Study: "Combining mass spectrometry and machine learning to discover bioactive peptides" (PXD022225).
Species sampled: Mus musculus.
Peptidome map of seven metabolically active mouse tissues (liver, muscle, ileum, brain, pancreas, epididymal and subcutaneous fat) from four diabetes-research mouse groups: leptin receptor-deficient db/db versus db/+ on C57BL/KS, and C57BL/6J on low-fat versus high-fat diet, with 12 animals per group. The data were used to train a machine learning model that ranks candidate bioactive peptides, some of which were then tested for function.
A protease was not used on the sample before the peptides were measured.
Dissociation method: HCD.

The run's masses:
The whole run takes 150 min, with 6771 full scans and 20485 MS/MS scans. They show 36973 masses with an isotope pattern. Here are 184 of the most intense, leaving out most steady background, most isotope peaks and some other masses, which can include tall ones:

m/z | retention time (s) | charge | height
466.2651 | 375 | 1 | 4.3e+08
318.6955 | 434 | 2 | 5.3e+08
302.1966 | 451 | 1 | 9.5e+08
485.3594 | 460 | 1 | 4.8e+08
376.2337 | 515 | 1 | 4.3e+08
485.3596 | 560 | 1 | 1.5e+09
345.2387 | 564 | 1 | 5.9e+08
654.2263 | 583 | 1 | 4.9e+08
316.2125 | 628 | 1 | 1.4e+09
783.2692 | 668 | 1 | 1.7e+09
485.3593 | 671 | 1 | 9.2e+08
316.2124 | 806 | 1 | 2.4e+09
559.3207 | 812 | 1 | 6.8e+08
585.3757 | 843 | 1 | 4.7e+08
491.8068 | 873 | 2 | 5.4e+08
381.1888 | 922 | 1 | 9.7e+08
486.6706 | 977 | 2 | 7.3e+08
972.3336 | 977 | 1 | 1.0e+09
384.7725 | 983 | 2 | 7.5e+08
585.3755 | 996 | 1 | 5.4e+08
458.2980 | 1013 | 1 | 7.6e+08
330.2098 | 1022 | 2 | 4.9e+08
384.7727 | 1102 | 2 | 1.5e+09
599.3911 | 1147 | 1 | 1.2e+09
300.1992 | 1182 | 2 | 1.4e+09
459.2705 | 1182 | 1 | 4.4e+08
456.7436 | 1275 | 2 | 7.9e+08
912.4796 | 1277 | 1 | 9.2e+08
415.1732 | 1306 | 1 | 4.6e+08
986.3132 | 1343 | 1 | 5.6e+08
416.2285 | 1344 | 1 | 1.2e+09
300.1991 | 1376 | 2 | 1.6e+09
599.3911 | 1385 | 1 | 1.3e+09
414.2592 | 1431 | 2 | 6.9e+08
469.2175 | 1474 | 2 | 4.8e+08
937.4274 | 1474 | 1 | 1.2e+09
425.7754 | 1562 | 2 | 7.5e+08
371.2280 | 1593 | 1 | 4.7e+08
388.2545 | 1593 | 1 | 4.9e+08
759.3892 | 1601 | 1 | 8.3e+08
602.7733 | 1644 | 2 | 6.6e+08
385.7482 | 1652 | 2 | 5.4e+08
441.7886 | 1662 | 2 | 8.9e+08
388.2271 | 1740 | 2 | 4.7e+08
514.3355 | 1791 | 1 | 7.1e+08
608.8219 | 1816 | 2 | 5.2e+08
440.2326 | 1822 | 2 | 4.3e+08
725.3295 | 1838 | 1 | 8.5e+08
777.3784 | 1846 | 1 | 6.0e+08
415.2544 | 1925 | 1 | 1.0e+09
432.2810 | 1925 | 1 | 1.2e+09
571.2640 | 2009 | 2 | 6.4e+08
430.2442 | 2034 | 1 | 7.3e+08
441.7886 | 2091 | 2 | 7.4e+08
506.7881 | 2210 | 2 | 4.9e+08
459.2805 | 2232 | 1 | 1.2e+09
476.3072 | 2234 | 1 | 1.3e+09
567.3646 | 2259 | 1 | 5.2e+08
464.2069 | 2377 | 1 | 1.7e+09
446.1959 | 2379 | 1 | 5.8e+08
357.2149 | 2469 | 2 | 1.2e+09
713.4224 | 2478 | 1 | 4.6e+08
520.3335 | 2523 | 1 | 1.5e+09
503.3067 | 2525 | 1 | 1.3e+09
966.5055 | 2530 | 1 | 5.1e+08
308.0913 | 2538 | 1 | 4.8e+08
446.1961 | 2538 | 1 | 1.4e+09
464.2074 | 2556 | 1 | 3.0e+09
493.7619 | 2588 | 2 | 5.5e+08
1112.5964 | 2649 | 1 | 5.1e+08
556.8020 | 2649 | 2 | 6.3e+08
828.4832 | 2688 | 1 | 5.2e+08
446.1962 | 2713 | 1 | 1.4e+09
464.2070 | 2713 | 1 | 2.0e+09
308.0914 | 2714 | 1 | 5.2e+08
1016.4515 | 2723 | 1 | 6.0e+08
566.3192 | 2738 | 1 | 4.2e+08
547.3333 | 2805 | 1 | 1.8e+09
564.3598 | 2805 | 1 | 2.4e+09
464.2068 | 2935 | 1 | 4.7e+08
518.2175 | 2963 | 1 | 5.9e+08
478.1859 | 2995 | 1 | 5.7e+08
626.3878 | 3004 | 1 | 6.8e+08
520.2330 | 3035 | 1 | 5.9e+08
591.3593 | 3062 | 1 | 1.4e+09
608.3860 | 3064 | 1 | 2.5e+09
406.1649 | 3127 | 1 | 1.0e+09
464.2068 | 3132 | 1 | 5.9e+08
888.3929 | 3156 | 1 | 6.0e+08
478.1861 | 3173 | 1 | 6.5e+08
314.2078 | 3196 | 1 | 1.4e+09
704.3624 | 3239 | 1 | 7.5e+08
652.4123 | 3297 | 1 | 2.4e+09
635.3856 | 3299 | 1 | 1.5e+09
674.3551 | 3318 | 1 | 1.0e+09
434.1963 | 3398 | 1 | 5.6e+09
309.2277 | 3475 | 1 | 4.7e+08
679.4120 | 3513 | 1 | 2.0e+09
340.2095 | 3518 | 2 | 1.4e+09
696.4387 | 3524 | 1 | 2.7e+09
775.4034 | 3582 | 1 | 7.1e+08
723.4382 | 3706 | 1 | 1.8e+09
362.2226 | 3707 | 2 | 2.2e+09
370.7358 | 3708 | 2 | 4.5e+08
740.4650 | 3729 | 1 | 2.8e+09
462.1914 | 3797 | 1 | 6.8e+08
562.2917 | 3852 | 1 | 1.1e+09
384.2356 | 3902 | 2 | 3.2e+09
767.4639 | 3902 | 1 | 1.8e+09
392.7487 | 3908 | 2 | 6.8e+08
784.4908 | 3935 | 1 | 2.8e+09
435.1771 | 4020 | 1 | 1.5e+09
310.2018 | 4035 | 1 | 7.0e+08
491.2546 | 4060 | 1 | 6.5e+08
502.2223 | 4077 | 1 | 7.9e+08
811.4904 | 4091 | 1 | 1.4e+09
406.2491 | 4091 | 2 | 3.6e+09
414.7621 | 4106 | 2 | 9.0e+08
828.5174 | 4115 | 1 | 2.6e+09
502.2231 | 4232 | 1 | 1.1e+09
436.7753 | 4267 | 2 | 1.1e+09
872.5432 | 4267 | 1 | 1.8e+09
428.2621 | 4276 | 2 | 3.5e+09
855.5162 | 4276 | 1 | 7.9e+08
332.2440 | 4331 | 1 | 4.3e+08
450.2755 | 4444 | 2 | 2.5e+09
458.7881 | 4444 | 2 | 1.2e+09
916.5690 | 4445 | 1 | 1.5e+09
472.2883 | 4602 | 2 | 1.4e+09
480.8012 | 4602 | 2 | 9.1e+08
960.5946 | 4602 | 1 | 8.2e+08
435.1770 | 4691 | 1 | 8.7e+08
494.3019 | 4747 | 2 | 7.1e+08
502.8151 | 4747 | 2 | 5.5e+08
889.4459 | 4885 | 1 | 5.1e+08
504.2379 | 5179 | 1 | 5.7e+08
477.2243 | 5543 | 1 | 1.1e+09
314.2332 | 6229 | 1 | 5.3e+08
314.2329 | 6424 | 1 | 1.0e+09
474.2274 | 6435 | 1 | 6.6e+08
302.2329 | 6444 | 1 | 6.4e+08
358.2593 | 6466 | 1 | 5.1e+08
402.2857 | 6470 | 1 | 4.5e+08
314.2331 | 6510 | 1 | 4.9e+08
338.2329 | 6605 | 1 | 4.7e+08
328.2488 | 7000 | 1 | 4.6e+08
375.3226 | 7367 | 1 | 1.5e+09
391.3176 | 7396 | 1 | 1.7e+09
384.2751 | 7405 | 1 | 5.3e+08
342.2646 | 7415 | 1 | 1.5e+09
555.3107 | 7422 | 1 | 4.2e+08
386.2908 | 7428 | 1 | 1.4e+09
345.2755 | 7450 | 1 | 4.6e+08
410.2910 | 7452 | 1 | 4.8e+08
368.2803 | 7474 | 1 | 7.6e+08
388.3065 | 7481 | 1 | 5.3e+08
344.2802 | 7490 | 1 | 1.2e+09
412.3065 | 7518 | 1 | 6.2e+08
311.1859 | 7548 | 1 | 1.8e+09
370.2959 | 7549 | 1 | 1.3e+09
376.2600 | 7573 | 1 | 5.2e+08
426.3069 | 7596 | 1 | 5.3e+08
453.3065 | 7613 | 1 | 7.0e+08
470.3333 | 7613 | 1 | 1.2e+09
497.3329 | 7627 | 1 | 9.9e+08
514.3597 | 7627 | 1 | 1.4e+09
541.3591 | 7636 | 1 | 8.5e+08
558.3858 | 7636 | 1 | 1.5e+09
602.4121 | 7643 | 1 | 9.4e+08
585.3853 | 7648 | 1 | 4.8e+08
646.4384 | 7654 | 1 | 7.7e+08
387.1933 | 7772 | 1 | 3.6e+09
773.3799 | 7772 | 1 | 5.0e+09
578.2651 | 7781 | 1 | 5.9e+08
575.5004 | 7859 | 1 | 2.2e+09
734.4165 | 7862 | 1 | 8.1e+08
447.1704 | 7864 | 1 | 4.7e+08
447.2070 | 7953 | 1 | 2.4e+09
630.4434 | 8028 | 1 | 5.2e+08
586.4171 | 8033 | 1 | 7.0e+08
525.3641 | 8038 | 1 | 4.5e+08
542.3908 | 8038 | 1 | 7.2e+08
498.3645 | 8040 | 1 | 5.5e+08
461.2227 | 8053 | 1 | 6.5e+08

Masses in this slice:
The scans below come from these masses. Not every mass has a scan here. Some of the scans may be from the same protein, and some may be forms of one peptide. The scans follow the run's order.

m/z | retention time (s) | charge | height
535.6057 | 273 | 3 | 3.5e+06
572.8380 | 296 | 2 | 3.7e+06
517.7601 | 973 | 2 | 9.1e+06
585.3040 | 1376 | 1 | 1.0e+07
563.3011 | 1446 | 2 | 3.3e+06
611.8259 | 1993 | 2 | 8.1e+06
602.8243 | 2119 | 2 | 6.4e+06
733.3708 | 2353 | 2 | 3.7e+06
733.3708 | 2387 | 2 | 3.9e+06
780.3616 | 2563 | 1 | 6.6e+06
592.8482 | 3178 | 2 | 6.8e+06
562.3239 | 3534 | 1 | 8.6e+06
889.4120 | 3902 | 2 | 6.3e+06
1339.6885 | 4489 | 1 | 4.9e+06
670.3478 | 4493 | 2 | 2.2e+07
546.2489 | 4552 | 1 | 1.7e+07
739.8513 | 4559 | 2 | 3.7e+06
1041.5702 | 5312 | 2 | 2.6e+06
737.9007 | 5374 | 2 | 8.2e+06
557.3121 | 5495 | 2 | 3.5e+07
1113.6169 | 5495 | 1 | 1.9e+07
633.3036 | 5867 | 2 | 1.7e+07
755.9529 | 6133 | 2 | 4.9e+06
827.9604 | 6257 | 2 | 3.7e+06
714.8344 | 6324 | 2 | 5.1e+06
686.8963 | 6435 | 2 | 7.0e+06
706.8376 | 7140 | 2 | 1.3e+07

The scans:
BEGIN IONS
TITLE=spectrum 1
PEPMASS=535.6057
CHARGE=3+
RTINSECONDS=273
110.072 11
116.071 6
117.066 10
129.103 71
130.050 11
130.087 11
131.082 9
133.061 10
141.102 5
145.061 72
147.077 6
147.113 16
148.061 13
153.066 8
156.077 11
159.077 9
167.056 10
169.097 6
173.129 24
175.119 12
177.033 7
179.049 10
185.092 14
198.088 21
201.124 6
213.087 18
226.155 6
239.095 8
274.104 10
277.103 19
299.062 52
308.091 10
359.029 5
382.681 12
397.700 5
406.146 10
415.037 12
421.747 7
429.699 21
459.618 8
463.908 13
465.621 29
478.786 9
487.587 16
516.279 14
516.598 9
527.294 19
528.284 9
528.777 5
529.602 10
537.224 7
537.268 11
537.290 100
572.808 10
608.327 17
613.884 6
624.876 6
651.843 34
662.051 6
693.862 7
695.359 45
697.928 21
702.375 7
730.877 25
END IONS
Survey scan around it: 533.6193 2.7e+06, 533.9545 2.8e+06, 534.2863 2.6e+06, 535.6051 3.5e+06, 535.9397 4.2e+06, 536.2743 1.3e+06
Assigned peaks: y1 = 147.11, y6 = 516.28, y12^2 = 572.81, y13^2 = 608.33, y14^2 = 651.84, y15^2 = 695.36, y15^3 = 463.91, y16^2 = 730.88, y16^3 = 487.59, y17^3 = 516.60, b2 = 145.06, y1-H2O = 129.10, y1-NH3 = 130.09, y2-NH3 = 201.12, b3-H2O = 198.09, a2 = 117.07, precursor-H2O^3 = 529.60
Sequences that fit:
- GSASSASKRGAEPSGGAK | 0.90

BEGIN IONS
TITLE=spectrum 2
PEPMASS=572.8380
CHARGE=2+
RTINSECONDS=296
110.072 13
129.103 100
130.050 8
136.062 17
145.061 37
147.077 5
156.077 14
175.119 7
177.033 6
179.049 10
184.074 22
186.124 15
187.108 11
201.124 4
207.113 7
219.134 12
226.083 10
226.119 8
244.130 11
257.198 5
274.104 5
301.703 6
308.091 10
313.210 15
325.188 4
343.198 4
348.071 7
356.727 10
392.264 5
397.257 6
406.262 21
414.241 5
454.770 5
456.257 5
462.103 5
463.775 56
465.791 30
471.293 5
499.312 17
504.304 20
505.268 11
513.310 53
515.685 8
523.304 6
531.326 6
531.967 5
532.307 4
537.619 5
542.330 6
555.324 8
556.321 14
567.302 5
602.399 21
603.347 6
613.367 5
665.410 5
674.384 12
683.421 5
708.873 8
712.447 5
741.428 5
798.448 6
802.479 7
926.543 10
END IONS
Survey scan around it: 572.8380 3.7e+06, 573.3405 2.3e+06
Assigned peaks: y2 = 219.13, y6 = 532.31, y7 = 603.35, y8 = 674.38, y9 = 802.48, y10^2 = 465.79, y11^2 = 523.30, b3 = 343.20, b4 = 471.29, b5 = 542.33, b6 = 613.37, b8 = 741.43, b9 = 798.45, b10 = 926.54, b10^2 = 463.78, b11^2 = 513.31, y2-H2O = 201.12, b3-H2O = 325.19, b10-H2O^2 = 454.77, b11-H2O^2 = 504.30, a2 = 187.11
Sequences that fit:
- VDKKAAGAGKVT | 0.99

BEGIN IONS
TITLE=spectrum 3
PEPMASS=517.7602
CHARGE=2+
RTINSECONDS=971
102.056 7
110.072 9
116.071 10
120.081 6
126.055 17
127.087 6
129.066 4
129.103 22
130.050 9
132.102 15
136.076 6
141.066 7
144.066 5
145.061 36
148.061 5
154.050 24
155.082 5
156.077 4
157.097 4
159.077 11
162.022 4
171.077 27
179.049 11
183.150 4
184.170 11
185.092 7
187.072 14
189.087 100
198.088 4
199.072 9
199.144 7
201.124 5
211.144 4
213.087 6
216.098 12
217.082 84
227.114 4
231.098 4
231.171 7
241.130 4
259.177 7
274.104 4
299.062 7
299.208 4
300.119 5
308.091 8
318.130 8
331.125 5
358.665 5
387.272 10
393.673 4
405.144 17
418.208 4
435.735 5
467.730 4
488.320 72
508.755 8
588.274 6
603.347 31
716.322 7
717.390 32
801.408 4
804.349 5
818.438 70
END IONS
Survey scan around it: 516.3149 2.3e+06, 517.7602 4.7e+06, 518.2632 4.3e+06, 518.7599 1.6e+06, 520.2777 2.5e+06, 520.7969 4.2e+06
Assigned peaks: y1 = 132.10, y2 = 231.17, y3 = 387.27, y4 = 488.32, y5 = 603.35, y6 = 717.39, y7 = 818.44, b2 = 217.08, b3 = 318.13, b7 = 804.35, y7-NH3 = 801.41, b2-H2O = 199.07, b3-H2O = 300.12, b7-H2O^2 = 393.67, a2 = 189.09, precursor-H2O^2 = 508.76, int TN-H2O = 198.09, int ET-H2O = 213.09, int TN = 216.10, int ET = 231.10, int TND = 331.13, E immonium = 102.06
Sequences that fit:
- SETNDTRVL | 0.90

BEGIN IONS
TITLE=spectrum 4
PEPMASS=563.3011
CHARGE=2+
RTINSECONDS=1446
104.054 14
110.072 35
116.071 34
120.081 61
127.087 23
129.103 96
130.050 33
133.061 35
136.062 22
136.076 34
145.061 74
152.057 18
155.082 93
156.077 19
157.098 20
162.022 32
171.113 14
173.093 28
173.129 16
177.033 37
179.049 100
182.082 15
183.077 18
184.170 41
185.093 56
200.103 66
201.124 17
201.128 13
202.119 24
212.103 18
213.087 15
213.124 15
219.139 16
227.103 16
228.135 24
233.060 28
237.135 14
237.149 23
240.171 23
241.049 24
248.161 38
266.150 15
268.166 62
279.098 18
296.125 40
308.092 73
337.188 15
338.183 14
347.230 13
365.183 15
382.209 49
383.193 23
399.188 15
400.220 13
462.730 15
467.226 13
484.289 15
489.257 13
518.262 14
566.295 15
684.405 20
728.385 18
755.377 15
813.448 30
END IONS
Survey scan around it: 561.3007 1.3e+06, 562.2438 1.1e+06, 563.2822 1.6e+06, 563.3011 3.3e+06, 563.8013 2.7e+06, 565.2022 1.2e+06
Assigned peaks: y2 = 248.16, y3 = 347.23, y4 = 484.29, y6 = 684.41, y7 = 813.45, b2 = 185.09, b3-NH3 = 296.13, a2 = 157.10, H immonium = 110.07
Sequences that fit:
- (ac)-AAQESLHVKT | 0.90

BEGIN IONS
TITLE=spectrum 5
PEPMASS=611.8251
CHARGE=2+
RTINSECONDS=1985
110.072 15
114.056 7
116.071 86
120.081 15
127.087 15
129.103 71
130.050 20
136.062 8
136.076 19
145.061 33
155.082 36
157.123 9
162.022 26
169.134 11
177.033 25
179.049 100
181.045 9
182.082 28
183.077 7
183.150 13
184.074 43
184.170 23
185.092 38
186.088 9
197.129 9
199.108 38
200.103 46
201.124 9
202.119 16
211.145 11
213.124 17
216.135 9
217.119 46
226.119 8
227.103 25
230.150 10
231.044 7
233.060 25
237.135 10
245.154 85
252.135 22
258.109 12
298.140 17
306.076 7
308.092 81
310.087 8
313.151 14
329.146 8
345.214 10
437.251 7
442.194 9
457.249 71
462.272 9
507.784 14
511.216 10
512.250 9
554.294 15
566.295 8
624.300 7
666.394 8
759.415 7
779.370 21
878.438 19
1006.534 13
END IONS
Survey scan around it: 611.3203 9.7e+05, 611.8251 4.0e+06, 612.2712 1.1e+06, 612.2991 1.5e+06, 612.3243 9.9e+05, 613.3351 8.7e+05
Assigned peaks: y1 = 116.07, y2 = 217.12, y3 = 345.21, b1 = 114.06, b2 = 185.09, b3 = 313.15, b4 = 442.19, b7 = 779.37, b8 = 878.44, b9 = 1006.53, b10^2 = 554.29, y2-H2O = 199.11, b5-H2O = 511.22, b6-H2O = 624.30, int AQE = 329.15, int SLHV = 437.25, H immonium = 110.07
Sequences that fit:
- (ac)-AAQESLHVKTP | 0.99

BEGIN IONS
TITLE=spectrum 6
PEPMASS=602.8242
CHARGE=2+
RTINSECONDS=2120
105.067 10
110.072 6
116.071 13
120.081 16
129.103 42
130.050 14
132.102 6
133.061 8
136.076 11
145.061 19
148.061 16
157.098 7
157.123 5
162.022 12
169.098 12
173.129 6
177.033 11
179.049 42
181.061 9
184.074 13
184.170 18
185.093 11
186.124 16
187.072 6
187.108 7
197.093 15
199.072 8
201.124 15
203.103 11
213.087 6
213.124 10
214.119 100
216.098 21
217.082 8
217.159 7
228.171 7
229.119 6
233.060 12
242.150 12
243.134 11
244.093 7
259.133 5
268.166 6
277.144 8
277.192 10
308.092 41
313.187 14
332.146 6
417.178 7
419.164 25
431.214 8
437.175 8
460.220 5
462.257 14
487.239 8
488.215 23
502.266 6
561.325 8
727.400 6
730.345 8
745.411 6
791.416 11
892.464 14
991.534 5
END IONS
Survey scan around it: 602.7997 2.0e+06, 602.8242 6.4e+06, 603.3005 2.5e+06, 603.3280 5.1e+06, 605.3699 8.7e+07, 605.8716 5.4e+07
Assigned peaks: y1 = 148.06, y4 = 462.26, y5 = 561.33, y7 = 791.42, y8 = 892.46, y9 = 991.53, b2 = 214.12, b3 = 313.19, y1-H2O = 130.05, y2-H2O = 229.12, b2-NH3 = 197.09, a2 = 186.12, int TTE = 332.15, int VTTE = 431.21
Sequences that fit:
- VNVTTEVKSVE | 0.99

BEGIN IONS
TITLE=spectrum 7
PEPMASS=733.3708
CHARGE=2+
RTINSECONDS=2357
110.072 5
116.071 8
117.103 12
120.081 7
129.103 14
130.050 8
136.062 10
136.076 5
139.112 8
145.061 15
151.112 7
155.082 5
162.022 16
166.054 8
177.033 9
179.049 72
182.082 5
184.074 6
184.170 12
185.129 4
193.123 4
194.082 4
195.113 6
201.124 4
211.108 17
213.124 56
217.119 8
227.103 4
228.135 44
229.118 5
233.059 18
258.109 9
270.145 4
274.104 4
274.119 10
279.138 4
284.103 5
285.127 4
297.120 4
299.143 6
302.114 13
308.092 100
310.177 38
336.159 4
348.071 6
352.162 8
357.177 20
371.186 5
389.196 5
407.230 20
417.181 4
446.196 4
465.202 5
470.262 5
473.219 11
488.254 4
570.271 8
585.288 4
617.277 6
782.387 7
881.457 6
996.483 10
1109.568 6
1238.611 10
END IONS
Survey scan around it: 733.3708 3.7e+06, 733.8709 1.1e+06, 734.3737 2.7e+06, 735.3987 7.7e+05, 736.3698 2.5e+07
Assigned peaks: y1 = 116.07, y2 = 213.12, y3 = 310.18, y4 = 407.23, y8 = 782.39, y9 = 881.46, y10 = 996.48, y11 = 1109.57, y12 = 1238.61, b2 = 228.14, b3 = 357.18, b4 = 470.26, b5 = 585.29, y2-H2O = 195.11, b2-NH3 = 211.11, b11-NH3^2 = 570.27
Sequences that fit:
- VQELDVKCSGPPPP | 0.99

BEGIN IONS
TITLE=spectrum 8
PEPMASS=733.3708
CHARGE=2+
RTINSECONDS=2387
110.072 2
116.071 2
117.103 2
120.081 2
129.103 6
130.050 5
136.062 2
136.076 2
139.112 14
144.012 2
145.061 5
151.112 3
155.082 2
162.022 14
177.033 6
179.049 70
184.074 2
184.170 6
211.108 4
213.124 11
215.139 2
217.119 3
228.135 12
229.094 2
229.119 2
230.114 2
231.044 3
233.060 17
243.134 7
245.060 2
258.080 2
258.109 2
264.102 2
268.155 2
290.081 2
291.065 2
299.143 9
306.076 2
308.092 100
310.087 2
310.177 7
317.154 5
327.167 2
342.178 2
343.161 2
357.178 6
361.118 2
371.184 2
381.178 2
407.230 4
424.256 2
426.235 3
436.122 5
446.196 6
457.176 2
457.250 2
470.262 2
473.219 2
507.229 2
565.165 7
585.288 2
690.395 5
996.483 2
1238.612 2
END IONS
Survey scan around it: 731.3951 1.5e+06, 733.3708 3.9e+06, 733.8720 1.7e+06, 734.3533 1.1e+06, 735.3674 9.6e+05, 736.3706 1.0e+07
The same precursor as scan 7 and at about the same time. Recurring here: that scan's b4, b5, y1, y2, y3, y4, y10 and y12.
Assigned peaks: y1 = 116.07, y2 = 213.12, y3 = 310.18, y4 = 407.23, y10 = 996.48, y12 = 1238.61, b2 = 228.14, b3 = 357.18, b4 = 470.26, b5 = 585.29, b2-NH3 = 211.11
Sequences that fit:
- VQELDVKCSGPPPP | 0.90

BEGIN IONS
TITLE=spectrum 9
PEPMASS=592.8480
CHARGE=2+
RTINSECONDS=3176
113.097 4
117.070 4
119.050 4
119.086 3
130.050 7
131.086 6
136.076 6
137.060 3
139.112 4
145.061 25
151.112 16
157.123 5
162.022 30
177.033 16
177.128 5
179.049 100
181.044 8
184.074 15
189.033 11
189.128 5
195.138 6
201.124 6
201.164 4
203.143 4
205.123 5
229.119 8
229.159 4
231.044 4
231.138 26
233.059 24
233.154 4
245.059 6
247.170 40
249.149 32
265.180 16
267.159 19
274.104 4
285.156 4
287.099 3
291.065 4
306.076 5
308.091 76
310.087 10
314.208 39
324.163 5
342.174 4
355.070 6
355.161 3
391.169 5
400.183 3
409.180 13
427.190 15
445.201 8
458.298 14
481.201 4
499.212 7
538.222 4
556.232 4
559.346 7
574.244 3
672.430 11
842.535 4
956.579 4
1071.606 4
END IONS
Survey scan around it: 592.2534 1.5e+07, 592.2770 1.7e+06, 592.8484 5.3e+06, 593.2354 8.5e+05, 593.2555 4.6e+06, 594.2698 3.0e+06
Assigned peaks: y4 = 458.30, y5 = 559.35, y6 = 672.43, y8 = 842.54, y9 = 956.58, y10 = 1071.61, b2 = 229.12, b4 = 400.18, a2 = 201.12
Sequences that fit:
- IDNGLLTPTLK | 0.90

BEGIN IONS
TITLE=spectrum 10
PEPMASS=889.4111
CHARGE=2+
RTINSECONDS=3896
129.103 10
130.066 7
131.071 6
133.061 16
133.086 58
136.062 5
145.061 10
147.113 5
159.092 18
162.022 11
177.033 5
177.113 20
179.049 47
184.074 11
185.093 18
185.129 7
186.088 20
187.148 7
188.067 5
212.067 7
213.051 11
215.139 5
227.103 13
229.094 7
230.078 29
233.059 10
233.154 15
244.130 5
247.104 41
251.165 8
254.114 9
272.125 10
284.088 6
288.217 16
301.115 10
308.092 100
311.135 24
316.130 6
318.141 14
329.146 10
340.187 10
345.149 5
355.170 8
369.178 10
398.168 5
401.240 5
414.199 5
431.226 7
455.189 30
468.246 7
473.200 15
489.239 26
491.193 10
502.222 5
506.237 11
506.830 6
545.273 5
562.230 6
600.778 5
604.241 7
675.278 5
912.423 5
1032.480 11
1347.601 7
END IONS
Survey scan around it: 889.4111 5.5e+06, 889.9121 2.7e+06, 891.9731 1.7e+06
Assigned peaks: y1 = 133.06, y2 = 247.10, y3 = 318.14, y4 = 431.23, b2 = 185.09, b3 = 272.13, b4 = 329.15, b6 = 473.20, b7 = 604.24, b8 = 675.28, b11 = 1032.48, b13 = 1347.60, y2-H2O = 229.09, y2-NH3 = 230.08, y3-NH3 = 301.12, y4-NH3 = 414.20, b3-H2O = 254.11, b4-H2O = 311.14, b5-H2O = 398.17, b6-H2O = 455.19, b12-H2O^2 = 600.78, a3 = 244.13, int KTWE = 545.27, W immonium = 159.09
Sequences that fit:
- (ac)-AASGSGMAQKTWELANN | 0.99

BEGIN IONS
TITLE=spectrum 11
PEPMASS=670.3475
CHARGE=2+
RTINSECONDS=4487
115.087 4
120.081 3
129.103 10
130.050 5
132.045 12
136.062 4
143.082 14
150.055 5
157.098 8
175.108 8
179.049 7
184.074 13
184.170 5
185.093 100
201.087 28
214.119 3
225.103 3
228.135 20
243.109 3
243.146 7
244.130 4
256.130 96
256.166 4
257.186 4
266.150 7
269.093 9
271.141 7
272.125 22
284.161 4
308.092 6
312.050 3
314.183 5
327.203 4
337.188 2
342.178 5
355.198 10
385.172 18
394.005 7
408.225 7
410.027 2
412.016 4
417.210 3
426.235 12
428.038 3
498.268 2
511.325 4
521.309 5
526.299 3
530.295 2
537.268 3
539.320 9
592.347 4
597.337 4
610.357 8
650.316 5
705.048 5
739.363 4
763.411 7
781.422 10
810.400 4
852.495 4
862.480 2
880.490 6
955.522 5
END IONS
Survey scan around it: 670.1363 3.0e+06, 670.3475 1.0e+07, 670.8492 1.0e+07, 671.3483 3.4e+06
Assigned peaks: y2 = 175.11, y6 = 417.21, y7 = 530.30, y12 = 955.52, b2 = 185.09, b3 = 256.13, b4 = 385.17, b8 = 739.36, b9 = 810.40, y3-H2O = 214.12, y4-H2O = 271.14, b7-H2O = 650.32, a2 = 157.10, a3 = 228.14, int AA-CO = 115.09, int AA = 143.08, int AE = 201.09, int AGGG = 243.11, int AAL = 256.17, int PSV-H2O = 266.15, int AAE = 272.13, int PSV = 284.16, int AALA = 327.20, int PSVA = 355.20, int PSVAA = 426.24, int PSVAAL = 539.32
Sequences that fit:
- (ac)-AAAEPSVAALAGGGVG | 0.90

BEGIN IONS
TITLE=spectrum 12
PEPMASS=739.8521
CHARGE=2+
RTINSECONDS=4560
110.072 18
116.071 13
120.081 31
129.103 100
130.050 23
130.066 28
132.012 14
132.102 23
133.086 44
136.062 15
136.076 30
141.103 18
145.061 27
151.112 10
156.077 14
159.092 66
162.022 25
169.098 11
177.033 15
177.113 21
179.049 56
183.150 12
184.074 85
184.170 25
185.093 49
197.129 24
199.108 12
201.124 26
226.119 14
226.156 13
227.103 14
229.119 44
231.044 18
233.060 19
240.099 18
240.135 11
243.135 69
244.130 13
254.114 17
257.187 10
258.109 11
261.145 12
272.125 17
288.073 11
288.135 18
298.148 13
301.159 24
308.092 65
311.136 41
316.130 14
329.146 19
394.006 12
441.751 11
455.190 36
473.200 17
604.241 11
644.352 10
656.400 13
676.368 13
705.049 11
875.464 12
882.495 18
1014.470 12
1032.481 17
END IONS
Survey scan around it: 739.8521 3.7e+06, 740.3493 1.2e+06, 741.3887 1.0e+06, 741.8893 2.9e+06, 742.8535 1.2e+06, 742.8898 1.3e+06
Relative to scan 10, this peptide measures about 299.12 Da lighter. The peaks in common include scan 10's b2, b3, b4, b6, b7 and b11. Shifted by that mass: scan 10's y4 to 132.10 (y1 here).
Assigned peaks: y1 = 132.10, y2 = 261.15, y5 = 676.37, y7 = 875.46, b2 = 185.09, b3 = 272.13, b4 = 329.15, b6 = 473.20, b7 = 604.24, b11 = 1032.48, y2-H2O = 243.14, b3-H2O = 254.11, b4-H2O = 311.14, b6-H2O = 455.19, b11-H2O = 1014.47, a3 = 244.13, W immonium = 159.09
Sequences that fit:
- (ac)-AASGSGMAQKTWEL | 0.99

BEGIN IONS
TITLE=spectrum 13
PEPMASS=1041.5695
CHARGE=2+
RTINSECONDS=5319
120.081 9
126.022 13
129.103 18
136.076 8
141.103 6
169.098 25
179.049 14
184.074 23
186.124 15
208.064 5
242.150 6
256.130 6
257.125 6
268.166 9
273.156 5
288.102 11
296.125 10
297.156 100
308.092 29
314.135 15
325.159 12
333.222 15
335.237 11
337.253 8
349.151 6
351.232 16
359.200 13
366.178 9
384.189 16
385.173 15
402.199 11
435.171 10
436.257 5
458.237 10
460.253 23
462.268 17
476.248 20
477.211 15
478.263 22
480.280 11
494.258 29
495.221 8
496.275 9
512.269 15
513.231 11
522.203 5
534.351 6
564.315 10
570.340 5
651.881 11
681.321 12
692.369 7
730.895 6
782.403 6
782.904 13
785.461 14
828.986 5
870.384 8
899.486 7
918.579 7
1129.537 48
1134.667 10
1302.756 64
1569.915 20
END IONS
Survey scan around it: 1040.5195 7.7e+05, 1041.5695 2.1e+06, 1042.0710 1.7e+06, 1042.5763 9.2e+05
Assigned peaks: y2 = 257.13, y10 = 1134.67, y12 = 1302.76, y12^2 = 651.88, y15 = 1569.92, y15^2 = 785.46, b3 = 314.14, b4 = 385.17, b5 = 513.23, b7 = 681.32, b3-H2O = 296.13, b5-H2O = 495.22, int SPA = 256.13, int PAV = 268.17, int PAQ = 297.16, int SPAQ = 384.19, int PAVPA = 436.26, int PAQPAV = 564.32
Sequences that fit:
- (ac)-SSPAQPAVPAPLANLKIQHT | 0.90

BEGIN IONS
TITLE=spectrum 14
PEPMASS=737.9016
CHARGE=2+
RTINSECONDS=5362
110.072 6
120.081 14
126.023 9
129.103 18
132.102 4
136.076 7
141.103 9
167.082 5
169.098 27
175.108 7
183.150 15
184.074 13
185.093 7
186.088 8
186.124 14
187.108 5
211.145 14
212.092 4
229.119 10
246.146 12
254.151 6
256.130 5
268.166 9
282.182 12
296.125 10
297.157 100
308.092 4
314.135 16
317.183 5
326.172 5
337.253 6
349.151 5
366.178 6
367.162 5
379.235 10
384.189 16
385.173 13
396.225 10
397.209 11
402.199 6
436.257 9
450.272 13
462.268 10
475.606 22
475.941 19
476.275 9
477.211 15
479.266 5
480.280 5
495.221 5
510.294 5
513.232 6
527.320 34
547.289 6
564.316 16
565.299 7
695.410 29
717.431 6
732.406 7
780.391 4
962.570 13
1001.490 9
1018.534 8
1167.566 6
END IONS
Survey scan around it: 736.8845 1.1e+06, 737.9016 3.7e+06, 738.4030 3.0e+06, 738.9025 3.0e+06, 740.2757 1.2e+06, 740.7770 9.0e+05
Relative to scan 13, the neutral mass is about 607.34 Da lighter. Shared peaks include scan 13's b3, b4 and b5. Shifted by that mass: that scan's y10 to 527.32 (y5 here), y12 to 695.41 (y7 here), y15 to 962.57 (y10 here).
Assigned peaks: y1 = 132.10, y2 = 246.15, y3 = 317.18, y5 = 527.32, y7 = 695.41, y10 = 962.57, b3 = 314.14, b4 = 385.17, b5 = 513.23, b8 = 780.39, y2-NH3 = 229.12, y5-NH3 = 510.29, b3-H2O = 296.13, b4-H2O = 367.16, b5-H2O = 495.22, int SPA = 256.13, int PAV = 268.17, int APL = 282.18, int PAQ = 297.16, int PAPL = 379.24, int SPAQ = 384.19, int QPAV = 396.23, int PAVPA = 436.26, int PAPLA = 450.27, int PAQPAV = 564.32
Sequences that fit:
- (ac)-SSPAQPAVPAPLANL | 0.99

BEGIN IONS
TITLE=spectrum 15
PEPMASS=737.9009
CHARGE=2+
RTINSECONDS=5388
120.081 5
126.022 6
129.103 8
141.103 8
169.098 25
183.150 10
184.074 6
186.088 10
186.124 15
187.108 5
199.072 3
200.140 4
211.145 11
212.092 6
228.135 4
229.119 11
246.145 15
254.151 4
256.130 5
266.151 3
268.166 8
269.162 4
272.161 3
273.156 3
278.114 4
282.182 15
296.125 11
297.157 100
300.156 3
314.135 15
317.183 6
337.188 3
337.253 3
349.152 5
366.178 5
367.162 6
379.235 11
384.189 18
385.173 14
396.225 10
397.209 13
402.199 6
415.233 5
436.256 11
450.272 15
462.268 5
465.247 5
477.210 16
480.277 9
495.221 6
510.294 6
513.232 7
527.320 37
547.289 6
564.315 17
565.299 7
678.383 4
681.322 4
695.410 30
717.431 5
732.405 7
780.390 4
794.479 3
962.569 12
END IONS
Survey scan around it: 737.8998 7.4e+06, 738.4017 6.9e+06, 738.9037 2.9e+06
Same precursor as scan 14 and at about the same time. Recurring here: that scan's b4, b5, b8, y2, y3, y5, y7 and y10.
Assigned peaks: y2 = 246.15, y3 = 317.18, y5 = 527.32, y7 = 695.41, y8 = 794.48, y10 = 962.57, b3 = 314.14, b4 = 385.17, b5 = 513.23, b7 = 681.32, b8 = 780.39, y2-H2O = 228.14, y2-NH3 = 229.12, y3-NH3 = 300.16, y5-NH3 = 510.29, y7-NH3 = 678.38, b2-H2O = 199.07, b3-H2O = 296.13, b4-H2O = 367.16, b5-H2O = 495.22, int SPA = 256.13, int PAP = 266.15, int PAV = 268.17, int APL = 282.18, int PAQ = 297.16, int PAPL = 379.24, int SPAQ = 384.19, int QPAV = 396.23, int PAVPA = 436.26, int PAPLA = 450.27, int PAQPA = 465.25, int PAQPAV = 564.32
Sequences that fit:
- (ac)-SSPAQPAVPAPLANL | 0.99

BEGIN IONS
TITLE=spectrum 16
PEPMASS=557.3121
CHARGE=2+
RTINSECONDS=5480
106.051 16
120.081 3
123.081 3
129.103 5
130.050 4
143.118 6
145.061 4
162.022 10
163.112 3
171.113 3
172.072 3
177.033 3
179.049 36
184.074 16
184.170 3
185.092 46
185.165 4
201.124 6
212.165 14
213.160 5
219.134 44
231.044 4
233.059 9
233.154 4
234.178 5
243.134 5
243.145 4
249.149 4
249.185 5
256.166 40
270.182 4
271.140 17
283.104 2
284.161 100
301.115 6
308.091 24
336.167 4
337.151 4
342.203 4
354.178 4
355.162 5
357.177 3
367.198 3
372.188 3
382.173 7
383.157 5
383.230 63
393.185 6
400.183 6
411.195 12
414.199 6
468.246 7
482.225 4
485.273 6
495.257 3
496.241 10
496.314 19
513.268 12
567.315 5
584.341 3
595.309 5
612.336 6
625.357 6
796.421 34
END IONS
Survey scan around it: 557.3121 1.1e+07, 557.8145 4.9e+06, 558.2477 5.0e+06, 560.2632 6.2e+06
Assigned peaks: y1 = 106.05, y2 = 219.13, b2 = 185.09, b3 = 284.16, b4 = 383.23, b5 = 496.31, b6 = 625.36, b8 = 796.42, y2-H2O = 201.12, a3 = 256.17, int AV-CO = 143.12, int AV = 171.11, int NG = 172.07, int VL-CO = 185.17, int VL = 213.16, int LE = 243.13, int AVV = 270.18, int NGV = 271.14, int ENG-H2O = 283.10, int ENG = 301.12, int VLE = 342.20, int LEN = 357.18, int ENGV = 400.18, int LENG = 414.20
Sequences that fit:
- (ac)-AAVVLENGVLS | 0.99

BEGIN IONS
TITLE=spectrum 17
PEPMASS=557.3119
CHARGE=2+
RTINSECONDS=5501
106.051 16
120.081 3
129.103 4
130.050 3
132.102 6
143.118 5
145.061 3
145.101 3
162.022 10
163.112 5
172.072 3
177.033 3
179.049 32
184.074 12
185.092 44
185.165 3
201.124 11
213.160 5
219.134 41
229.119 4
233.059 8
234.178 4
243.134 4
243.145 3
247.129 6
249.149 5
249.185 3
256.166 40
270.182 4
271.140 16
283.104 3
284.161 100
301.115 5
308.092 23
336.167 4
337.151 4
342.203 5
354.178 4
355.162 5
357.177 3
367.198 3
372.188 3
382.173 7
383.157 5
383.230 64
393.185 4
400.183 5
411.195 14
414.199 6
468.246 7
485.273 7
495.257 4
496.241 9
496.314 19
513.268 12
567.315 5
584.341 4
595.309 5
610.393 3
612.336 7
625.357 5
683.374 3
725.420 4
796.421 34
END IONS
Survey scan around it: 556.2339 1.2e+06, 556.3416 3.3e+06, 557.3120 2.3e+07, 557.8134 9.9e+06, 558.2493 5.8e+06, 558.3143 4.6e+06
Same precursor as scan 16 and at about the same time. Recurring here: that scan's b2, b3, b4, b5, b6, b8, y1 and y2.
Assigned peaks: y1 = 106.05, y2 = 219.13, b2 = 185.09, b3 = 284.16, b4 = 383.23, b5 = 496.31, b6 = 625.36, b8 = 796.42, y2-H2O = 201.12, a3 = 256.17, int NG = 172.07, int VL-CO = 185.17, int VL = 213.16, int LE = 243.13, int AVV = 270.18, int NGV = 271.14, int ENG-H2O = 283.10, int ENG = 301.12, int VLE = 342.20, int LEN = 357.18, int ENGV = 400.18, int LENG = 414.20
Sequences that fit:
- (ac)-AAVVLENGVLS | 0.99

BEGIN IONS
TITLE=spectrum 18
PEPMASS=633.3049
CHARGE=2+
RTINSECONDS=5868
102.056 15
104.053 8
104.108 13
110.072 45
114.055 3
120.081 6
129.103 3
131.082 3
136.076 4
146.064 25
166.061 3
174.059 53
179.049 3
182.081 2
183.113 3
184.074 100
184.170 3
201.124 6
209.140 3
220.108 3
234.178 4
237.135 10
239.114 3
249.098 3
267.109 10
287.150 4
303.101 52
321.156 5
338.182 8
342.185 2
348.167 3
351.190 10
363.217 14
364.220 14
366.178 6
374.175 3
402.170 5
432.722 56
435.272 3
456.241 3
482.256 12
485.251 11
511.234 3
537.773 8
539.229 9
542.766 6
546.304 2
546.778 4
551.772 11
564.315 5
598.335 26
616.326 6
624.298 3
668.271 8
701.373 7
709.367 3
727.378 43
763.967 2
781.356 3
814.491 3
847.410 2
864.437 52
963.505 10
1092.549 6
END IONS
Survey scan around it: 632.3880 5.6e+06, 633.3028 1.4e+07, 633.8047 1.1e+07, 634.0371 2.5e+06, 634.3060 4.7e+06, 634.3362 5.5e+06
Assigned peaks: y1 = 182.08, y2 = 338.18, y3 = 485.25, y4 = 598.34, y5 = 727.38, y6 = 864.44, y6^2 = 432.72, y7 = 963.51, y7^2 = 482.26, y8 = 1092.55, y8^2 = 546.78, b1 = 174.06, b2 = 303.10, b3 = 402.17, b4 = 539.23, b5 = 668.27, b6 = 781.36, b8^2 = 542.77, y2-NH3 = 321.16, y5-H2O = 709.37, y6-NH3 = 847.41, y8-H2O^2 = 537.77, a1 = 146.06, a3 = 374.18, a4 = 511.23, precursor-H2O^2 = 624.30, int VH-CO = 209.14, int VH = 237.14, int HE-CO = 239.11, int HE-H2O = 249.10, int HE = 267.11, int EVH-H2O = 348.17, int EVH = 366.18, int ELFR = 546.30, E immonium = 102.06, M immonium = 104.05, H immonium = 110.07, F immonium = 120.08, Y immonium = 136.08
Sequences that fit:
- (ac)-MEVHELFRY | 0.99

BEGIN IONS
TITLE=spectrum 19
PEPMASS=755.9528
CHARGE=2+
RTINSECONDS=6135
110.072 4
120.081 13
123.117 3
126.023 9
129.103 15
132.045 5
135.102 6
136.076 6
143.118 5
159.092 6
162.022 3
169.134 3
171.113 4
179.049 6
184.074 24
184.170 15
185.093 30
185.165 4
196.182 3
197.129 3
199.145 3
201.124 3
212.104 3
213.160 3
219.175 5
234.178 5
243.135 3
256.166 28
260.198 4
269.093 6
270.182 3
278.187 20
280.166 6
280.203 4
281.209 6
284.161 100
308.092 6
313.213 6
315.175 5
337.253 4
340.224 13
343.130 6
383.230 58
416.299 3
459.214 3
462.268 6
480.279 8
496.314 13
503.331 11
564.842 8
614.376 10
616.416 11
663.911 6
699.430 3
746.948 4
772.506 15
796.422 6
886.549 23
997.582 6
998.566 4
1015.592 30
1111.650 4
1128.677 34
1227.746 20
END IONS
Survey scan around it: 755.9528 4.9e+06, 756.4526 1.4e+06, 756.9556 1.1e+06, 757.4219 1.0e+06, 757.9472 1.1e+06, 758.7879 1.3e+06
Relative to scan 16, the neutral mass is about 397.28 Da heavier. The peaks in common include that scan's b2, b3, b4, b5 and b8. Shifted by that mass: scan 16's y1 to 503.33 (y4 here), y2 to 616.42 (y5 here).
Assigned peaks: y2 = 260.20, y3 = 416.30, y4 = 503.33, y5 = 616.42, y7 = 772.51, y8 = 886.55, y9 = 1015.59, y10 = 1128.68, y10^2 = 564.84, y11 = 1227.75, y11^2 = 614.38, y12^2 = 663.91, y13^2 = 699.43, b2 = 185.09, b3 = 284.16, b4 = 383.23, b5 = 496.31, b8 = 796.42, y9-H2O = 997.58, y9-NH3 = 998.57, y10-NH3 = 1111.65, a3 = 256.17, precursor-H2O^2 = 746.95, int AV-CO = 143.12, int AV = 171.11, int VL-CO = 185.17, int VV = 199.15, int LS = 201.12, int VL = 213.16, int LE = 243.14, int AVV = 270.18
Sequences that fit:
- (ac)-AAVVLENGVLSRKL | 0.99

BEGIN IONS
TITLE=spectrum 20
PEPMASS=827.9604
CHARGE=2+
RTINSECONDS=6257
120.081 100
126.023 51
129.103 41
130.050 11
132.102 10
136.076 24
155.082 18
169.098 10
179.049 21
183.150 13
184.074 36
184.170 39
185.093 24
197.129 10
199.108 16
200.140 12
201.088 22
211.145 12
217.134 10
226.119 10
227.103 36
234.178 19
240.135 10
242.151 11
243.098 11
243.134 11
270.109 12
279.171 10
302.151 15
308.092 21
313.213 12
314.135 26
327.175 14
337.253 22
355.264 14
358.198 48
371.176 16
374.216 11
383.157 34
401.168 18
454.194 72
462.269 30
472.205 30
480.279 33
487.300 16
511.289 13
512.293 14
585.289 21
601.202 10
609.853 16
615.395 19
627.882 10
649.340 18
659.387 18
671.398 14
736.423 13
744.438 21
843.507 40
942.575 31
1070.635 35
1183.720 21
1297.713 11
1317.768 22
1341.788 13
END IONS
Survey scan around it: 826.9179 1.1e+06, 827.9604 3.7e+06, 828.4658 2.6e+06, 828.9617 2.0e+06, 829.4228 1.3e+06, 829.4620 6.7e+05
Assigned peaks: y3 = 374.22, y4 = 487.30, y5 = 615.40, y6 = 744.44, y7 = 843.51, y8 = 942.58, y9 = 1070.64, y10 = 1183.72, y11^2 = 627.88, y12 = 1341.79, y12^2 = 671.40, b2 = 185.09, b3 = 314.14, b4 = 401.17, b5 = 472.21, b6 = 585.29, b4-H2O = 383.16, b5-H2O = 454.19
Sequences that fit:
- (ac)-AAESALQVVEKLQAR | 0.99

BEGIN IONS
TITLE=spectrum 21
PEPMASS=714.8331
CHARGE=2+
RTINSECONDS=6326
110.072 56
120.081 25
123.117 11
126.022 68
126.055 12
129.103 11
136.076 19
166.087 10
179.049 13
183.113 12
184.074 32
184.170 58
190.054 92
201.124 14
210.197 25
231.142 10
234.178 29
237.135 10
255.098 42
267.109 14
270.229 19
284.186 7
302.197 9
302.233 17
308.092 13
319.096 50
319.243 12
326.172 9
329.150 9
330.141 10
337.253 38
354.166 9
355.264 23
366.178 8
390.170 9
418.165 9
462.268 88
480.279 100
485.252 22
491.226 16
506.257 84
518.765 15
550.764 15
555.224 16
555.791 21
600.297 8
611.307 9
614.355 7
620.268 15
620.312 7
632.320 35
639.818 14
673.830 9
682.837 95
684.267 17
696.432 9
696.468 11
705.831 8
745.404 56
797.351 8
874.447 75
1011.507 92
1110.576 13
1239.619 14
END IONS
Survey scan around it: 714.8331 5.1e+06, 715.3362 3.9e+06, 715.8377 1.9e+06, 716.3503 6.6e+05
Assigned peaks: y1 = 166.09, y2 = 329.15, y3 = 485.25, y4 = 632.32, y5 = 745.40, y6 = 874.45, y7 = 1011.51, y7^2 = 506.26, y8 = 1110.58, y8^2 = 555.79, y9 = 1239.62, y9^2 = 620.31, b1 = 190.05, b2 = 319.10, b3 = 418.17, b4 = 555.22, b5 = 684.27, b6 = 797.35, b8^2 = 550.76, y9-H2O^2 = 611.31, b2-CH4SO = 255.10, b3-CH4SO = 354.17, b4-CH4SO = 491.23, b5-CH4SO = 620.27, a3 = 390.17, precursor-CH4SO^2 = 682.84, precursor-H2O^2 = 705.83, int VH = 237.14, int HE = 267.11, int EVH = 366.18, H immonium = 110.07, F immonium = 120.08, Y immonium = 136.08
Sequences that fit:
- (ac)-M(ox)EVHELFRYF | 0.99

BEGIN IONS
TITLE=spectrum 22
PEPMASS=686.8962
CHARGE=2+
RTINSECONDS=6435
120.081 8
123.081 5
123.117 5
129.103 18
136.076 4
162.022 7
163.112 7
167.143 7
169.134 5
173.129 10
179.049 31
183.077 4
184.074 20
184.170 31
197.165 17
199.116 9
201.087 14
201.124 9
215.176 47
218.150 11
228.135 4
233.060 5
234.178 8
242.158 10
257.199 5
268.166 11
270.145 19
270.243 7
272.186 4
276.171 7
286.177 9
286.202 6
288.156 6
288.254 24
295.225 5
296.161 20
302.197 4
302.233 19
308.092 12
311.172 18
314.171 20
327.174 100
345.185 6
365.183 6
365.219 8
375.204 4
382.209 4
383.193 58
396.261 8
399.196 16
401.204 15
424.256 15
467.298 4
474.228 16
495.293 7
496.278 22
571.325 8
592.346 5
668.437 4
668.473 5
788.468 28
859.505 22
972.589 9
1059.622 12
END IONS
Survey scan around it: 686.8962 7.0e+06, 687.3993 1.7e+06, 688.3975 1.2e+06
Assigned peaks: y2 = 218.15, y3 = 365.22, y5 = 592.35, y7 = 788.47, y8 = 859.51, y9 = 972.59, y10 = 1059.62, b2 = 201.09, b3 = 314.17, b4 = 401.20, y2-NH3 = 201.12, b2-H2O = 183.08, b3-H2O = 296.16, b4-H2O = 383.19, b5-H2O = 496.28, a3 = 286.18, int APV = 268.17, int SLS-H2O = 270.15, int SLS = 288.16, int PVN = 311.17, int NIF = 375.20, int APVN = 382.21, int PVNI = 424.26, int PVNIF = 571.33, F immonium = 120.08
Sequences that fit:
- (ac)-ASLSLAPVNIFKA | 0.99

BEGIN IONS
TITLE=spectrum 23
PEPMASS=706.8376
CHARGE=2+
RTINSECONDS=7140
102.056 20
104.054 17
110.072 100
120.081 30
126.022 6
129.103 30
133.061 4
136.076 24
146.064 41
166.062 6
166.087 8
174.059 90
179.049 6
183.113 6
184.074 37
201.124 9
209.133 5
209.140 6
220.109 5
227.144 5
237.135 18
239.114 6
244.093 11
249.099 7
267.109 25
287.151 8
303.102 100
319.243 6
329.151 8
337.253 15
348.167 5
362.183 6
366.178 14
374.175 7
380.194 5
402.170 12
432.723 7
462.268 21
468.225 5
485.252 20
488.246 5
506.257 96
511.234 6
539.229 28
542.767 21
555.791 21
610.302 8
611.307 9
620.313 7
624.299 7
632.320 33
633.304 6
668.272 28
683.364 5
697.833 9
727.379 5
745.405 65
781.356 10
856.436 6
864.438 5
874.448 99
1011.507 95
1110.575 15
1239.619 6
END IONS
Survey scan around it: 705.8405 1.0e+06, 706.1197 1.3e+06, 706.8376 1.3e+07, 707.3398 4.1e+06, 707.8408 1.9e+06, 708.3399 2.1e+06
Relative to scan 21, the neutral mass is about 15.99 Da lighter. The peaks in common include scan 21's y5, y6, y7, y7^2, y8, y8^2, y9 and y9^2. Moved by the same mass: that scan's b1 to 174.06, b2 to 303.10, b3 to 402.17, b4 to 539.23, b5 to 668.27.
Assigned peaks: y1 = 166.09, y2 = 329.15, y3 = 485.25, y4 = 632.32, y5 = 745.41, y6 = 874.45, y7 = 1011.51, y7^2 = 506.26, y8 = 1110.58, y8^2 = 555.79, y9 = 1239.62, y9^2 = 620.31, b1 = 174.06, b2 = 303.10, b3 = 402.17, b4 = 539.23, b5 = 668.27, b6 = 781.36, b8^2 = 542.77, b9^2 = 624.30, y3-NH3 = 468.23, y6-H2O = 856.44, y9-H2O^2 = 611.31, a1 = 146.06, a3 = 374.18, a4 = 511.23, precursor-H2O^2 = 697.83, int VH-CO = 209.14, int VH = 237.14, int HE-CO = 239.11, int HE-H2O = 249.10, int HE = 267.11, int EVH-H2O = 348.17, int HEL-H2O = 362.18, int EVH = 366.18, int HEL = 380.19, E immonium = 102.06, M immonium = 104.05, H immonium = 110.07, F immonium = 120.08, Y immonium = 136.08
Sequences that fit:
- (ac)-MEVHELFRYF | 0.99

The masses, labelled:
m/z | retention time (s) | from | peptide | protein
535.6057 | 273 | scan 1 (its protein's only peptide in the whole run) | GSASSASKRGAEPSGGAK | Tmem38b (rests on one peptide)
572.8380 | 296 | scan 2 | VDKKAAGAGKVT | Eef1a1
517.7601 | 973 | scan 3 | SETNDTRVL | Krt18 (or a close relative)
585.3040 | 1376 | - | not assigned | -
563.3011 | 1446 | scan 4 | (ac)-AAQESLHVKT | Sds
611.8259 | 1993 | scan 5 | (ac)-AAQESLHVKTP | Sds
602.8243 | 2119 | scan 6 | VNVTTEVKSVE | Eef1a1
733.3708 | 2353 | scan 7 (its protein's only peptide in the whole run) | VQELDVKCSGPPPP | Ig-like domain-containing protein (Q9DCD9) (rests on one peptide)
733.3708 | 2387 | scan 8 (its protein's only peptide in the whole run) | VQELDVKCSGPPPP | Ig-like domain-containing protein (Q9DCD9) (rests on one peptide)
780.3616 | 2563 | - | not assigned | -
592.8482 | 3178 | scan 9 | IDNGLLTPTLK | Acsl1
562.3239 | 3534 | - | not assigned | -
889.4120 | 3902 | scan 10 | (ac)-AASGSGMAQKTWELANN | Cops5
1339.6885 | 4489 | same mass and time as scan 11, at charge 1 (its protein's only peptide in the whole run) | (ac)-AAAEPSVAALAGGGVG | Isoc1 (rests on one peptide)
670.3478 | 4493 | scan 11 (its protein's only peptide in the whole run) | (ac)-AAAEPSVAALAGGGVG | Isoc1 (rests on one peptide)
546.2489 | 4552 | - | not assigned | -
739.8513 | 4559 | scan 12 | (ac)-AASGSGMAQKTWEL | Cops5
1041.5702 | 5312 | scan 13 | (ac)-SSPAQPAVPAPLANLKIQHT | Aldh1a7
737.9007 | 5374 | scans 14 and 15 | (ac)-SSPAQPAVPAPLANL | Aldh1a7
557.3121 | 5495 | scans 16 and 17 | (ac)-AAVVLENGVLS | Pah
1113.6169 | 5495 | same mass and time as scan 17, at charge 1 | (ac)-AAVVLENGVLS | Pah
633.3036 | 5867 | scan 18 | (ac)-MEVHELFRY | Acsl1
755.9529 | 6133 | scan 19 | (ac)-AAVVLENGVLSRKL | Pah
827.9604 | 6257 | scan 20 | (ac)-AAESALQVVEKLQAR | Eloa
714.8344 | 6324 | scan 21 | (ac)-M(ox)EVHELFRYF | Acsl1
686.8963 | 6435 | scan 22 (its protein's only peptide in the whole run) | (ac)-ASLSLAPVNIFKA | Cct2 (rests on one peptide)
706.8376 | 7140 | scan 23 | (ac)-MEVHELFRYF | Acsl1

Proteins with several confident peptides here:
- Scans 2 and 6: 2 peptides of Elongation factor 1-alpha 1 (Eef1a1, P10126). These scans cover residues 283-293 and 441-452 of its 462 residues.
- Scans 4 and 5: 2 peptides of L-serine dehydratase/L-threonine deaminase (Sds, Q8VBT2). These scans cover residues 2-12 of its 327 residues.
- Scans 9, 18, 21 and 23: 3 peptides of Long-chain-fatty-acid--CoA ligase 1 (Acsl1, P41216). These scans cover residues 1-10 and 666-676 of its 699 residues.
- Scans 10 and 12: 2 peptides of COP9 signalosome complex subunit 5 (Cops5, O35864). These scans cover residues 2-18 of its 334 residues.
- Scans 13, 14 and 15: 2 peptides of Aldehyde dehydrogenase, cytosolic 1 (Aldh1a7, O35945). These scans cover residues 2-21 of its 501 residues.
- Scans 16, 17 and 19: 2 peptides of Phenylalanine-4-hydroxylase (Pah, P16331). These scans cover residues 2-15 of its 453 residues.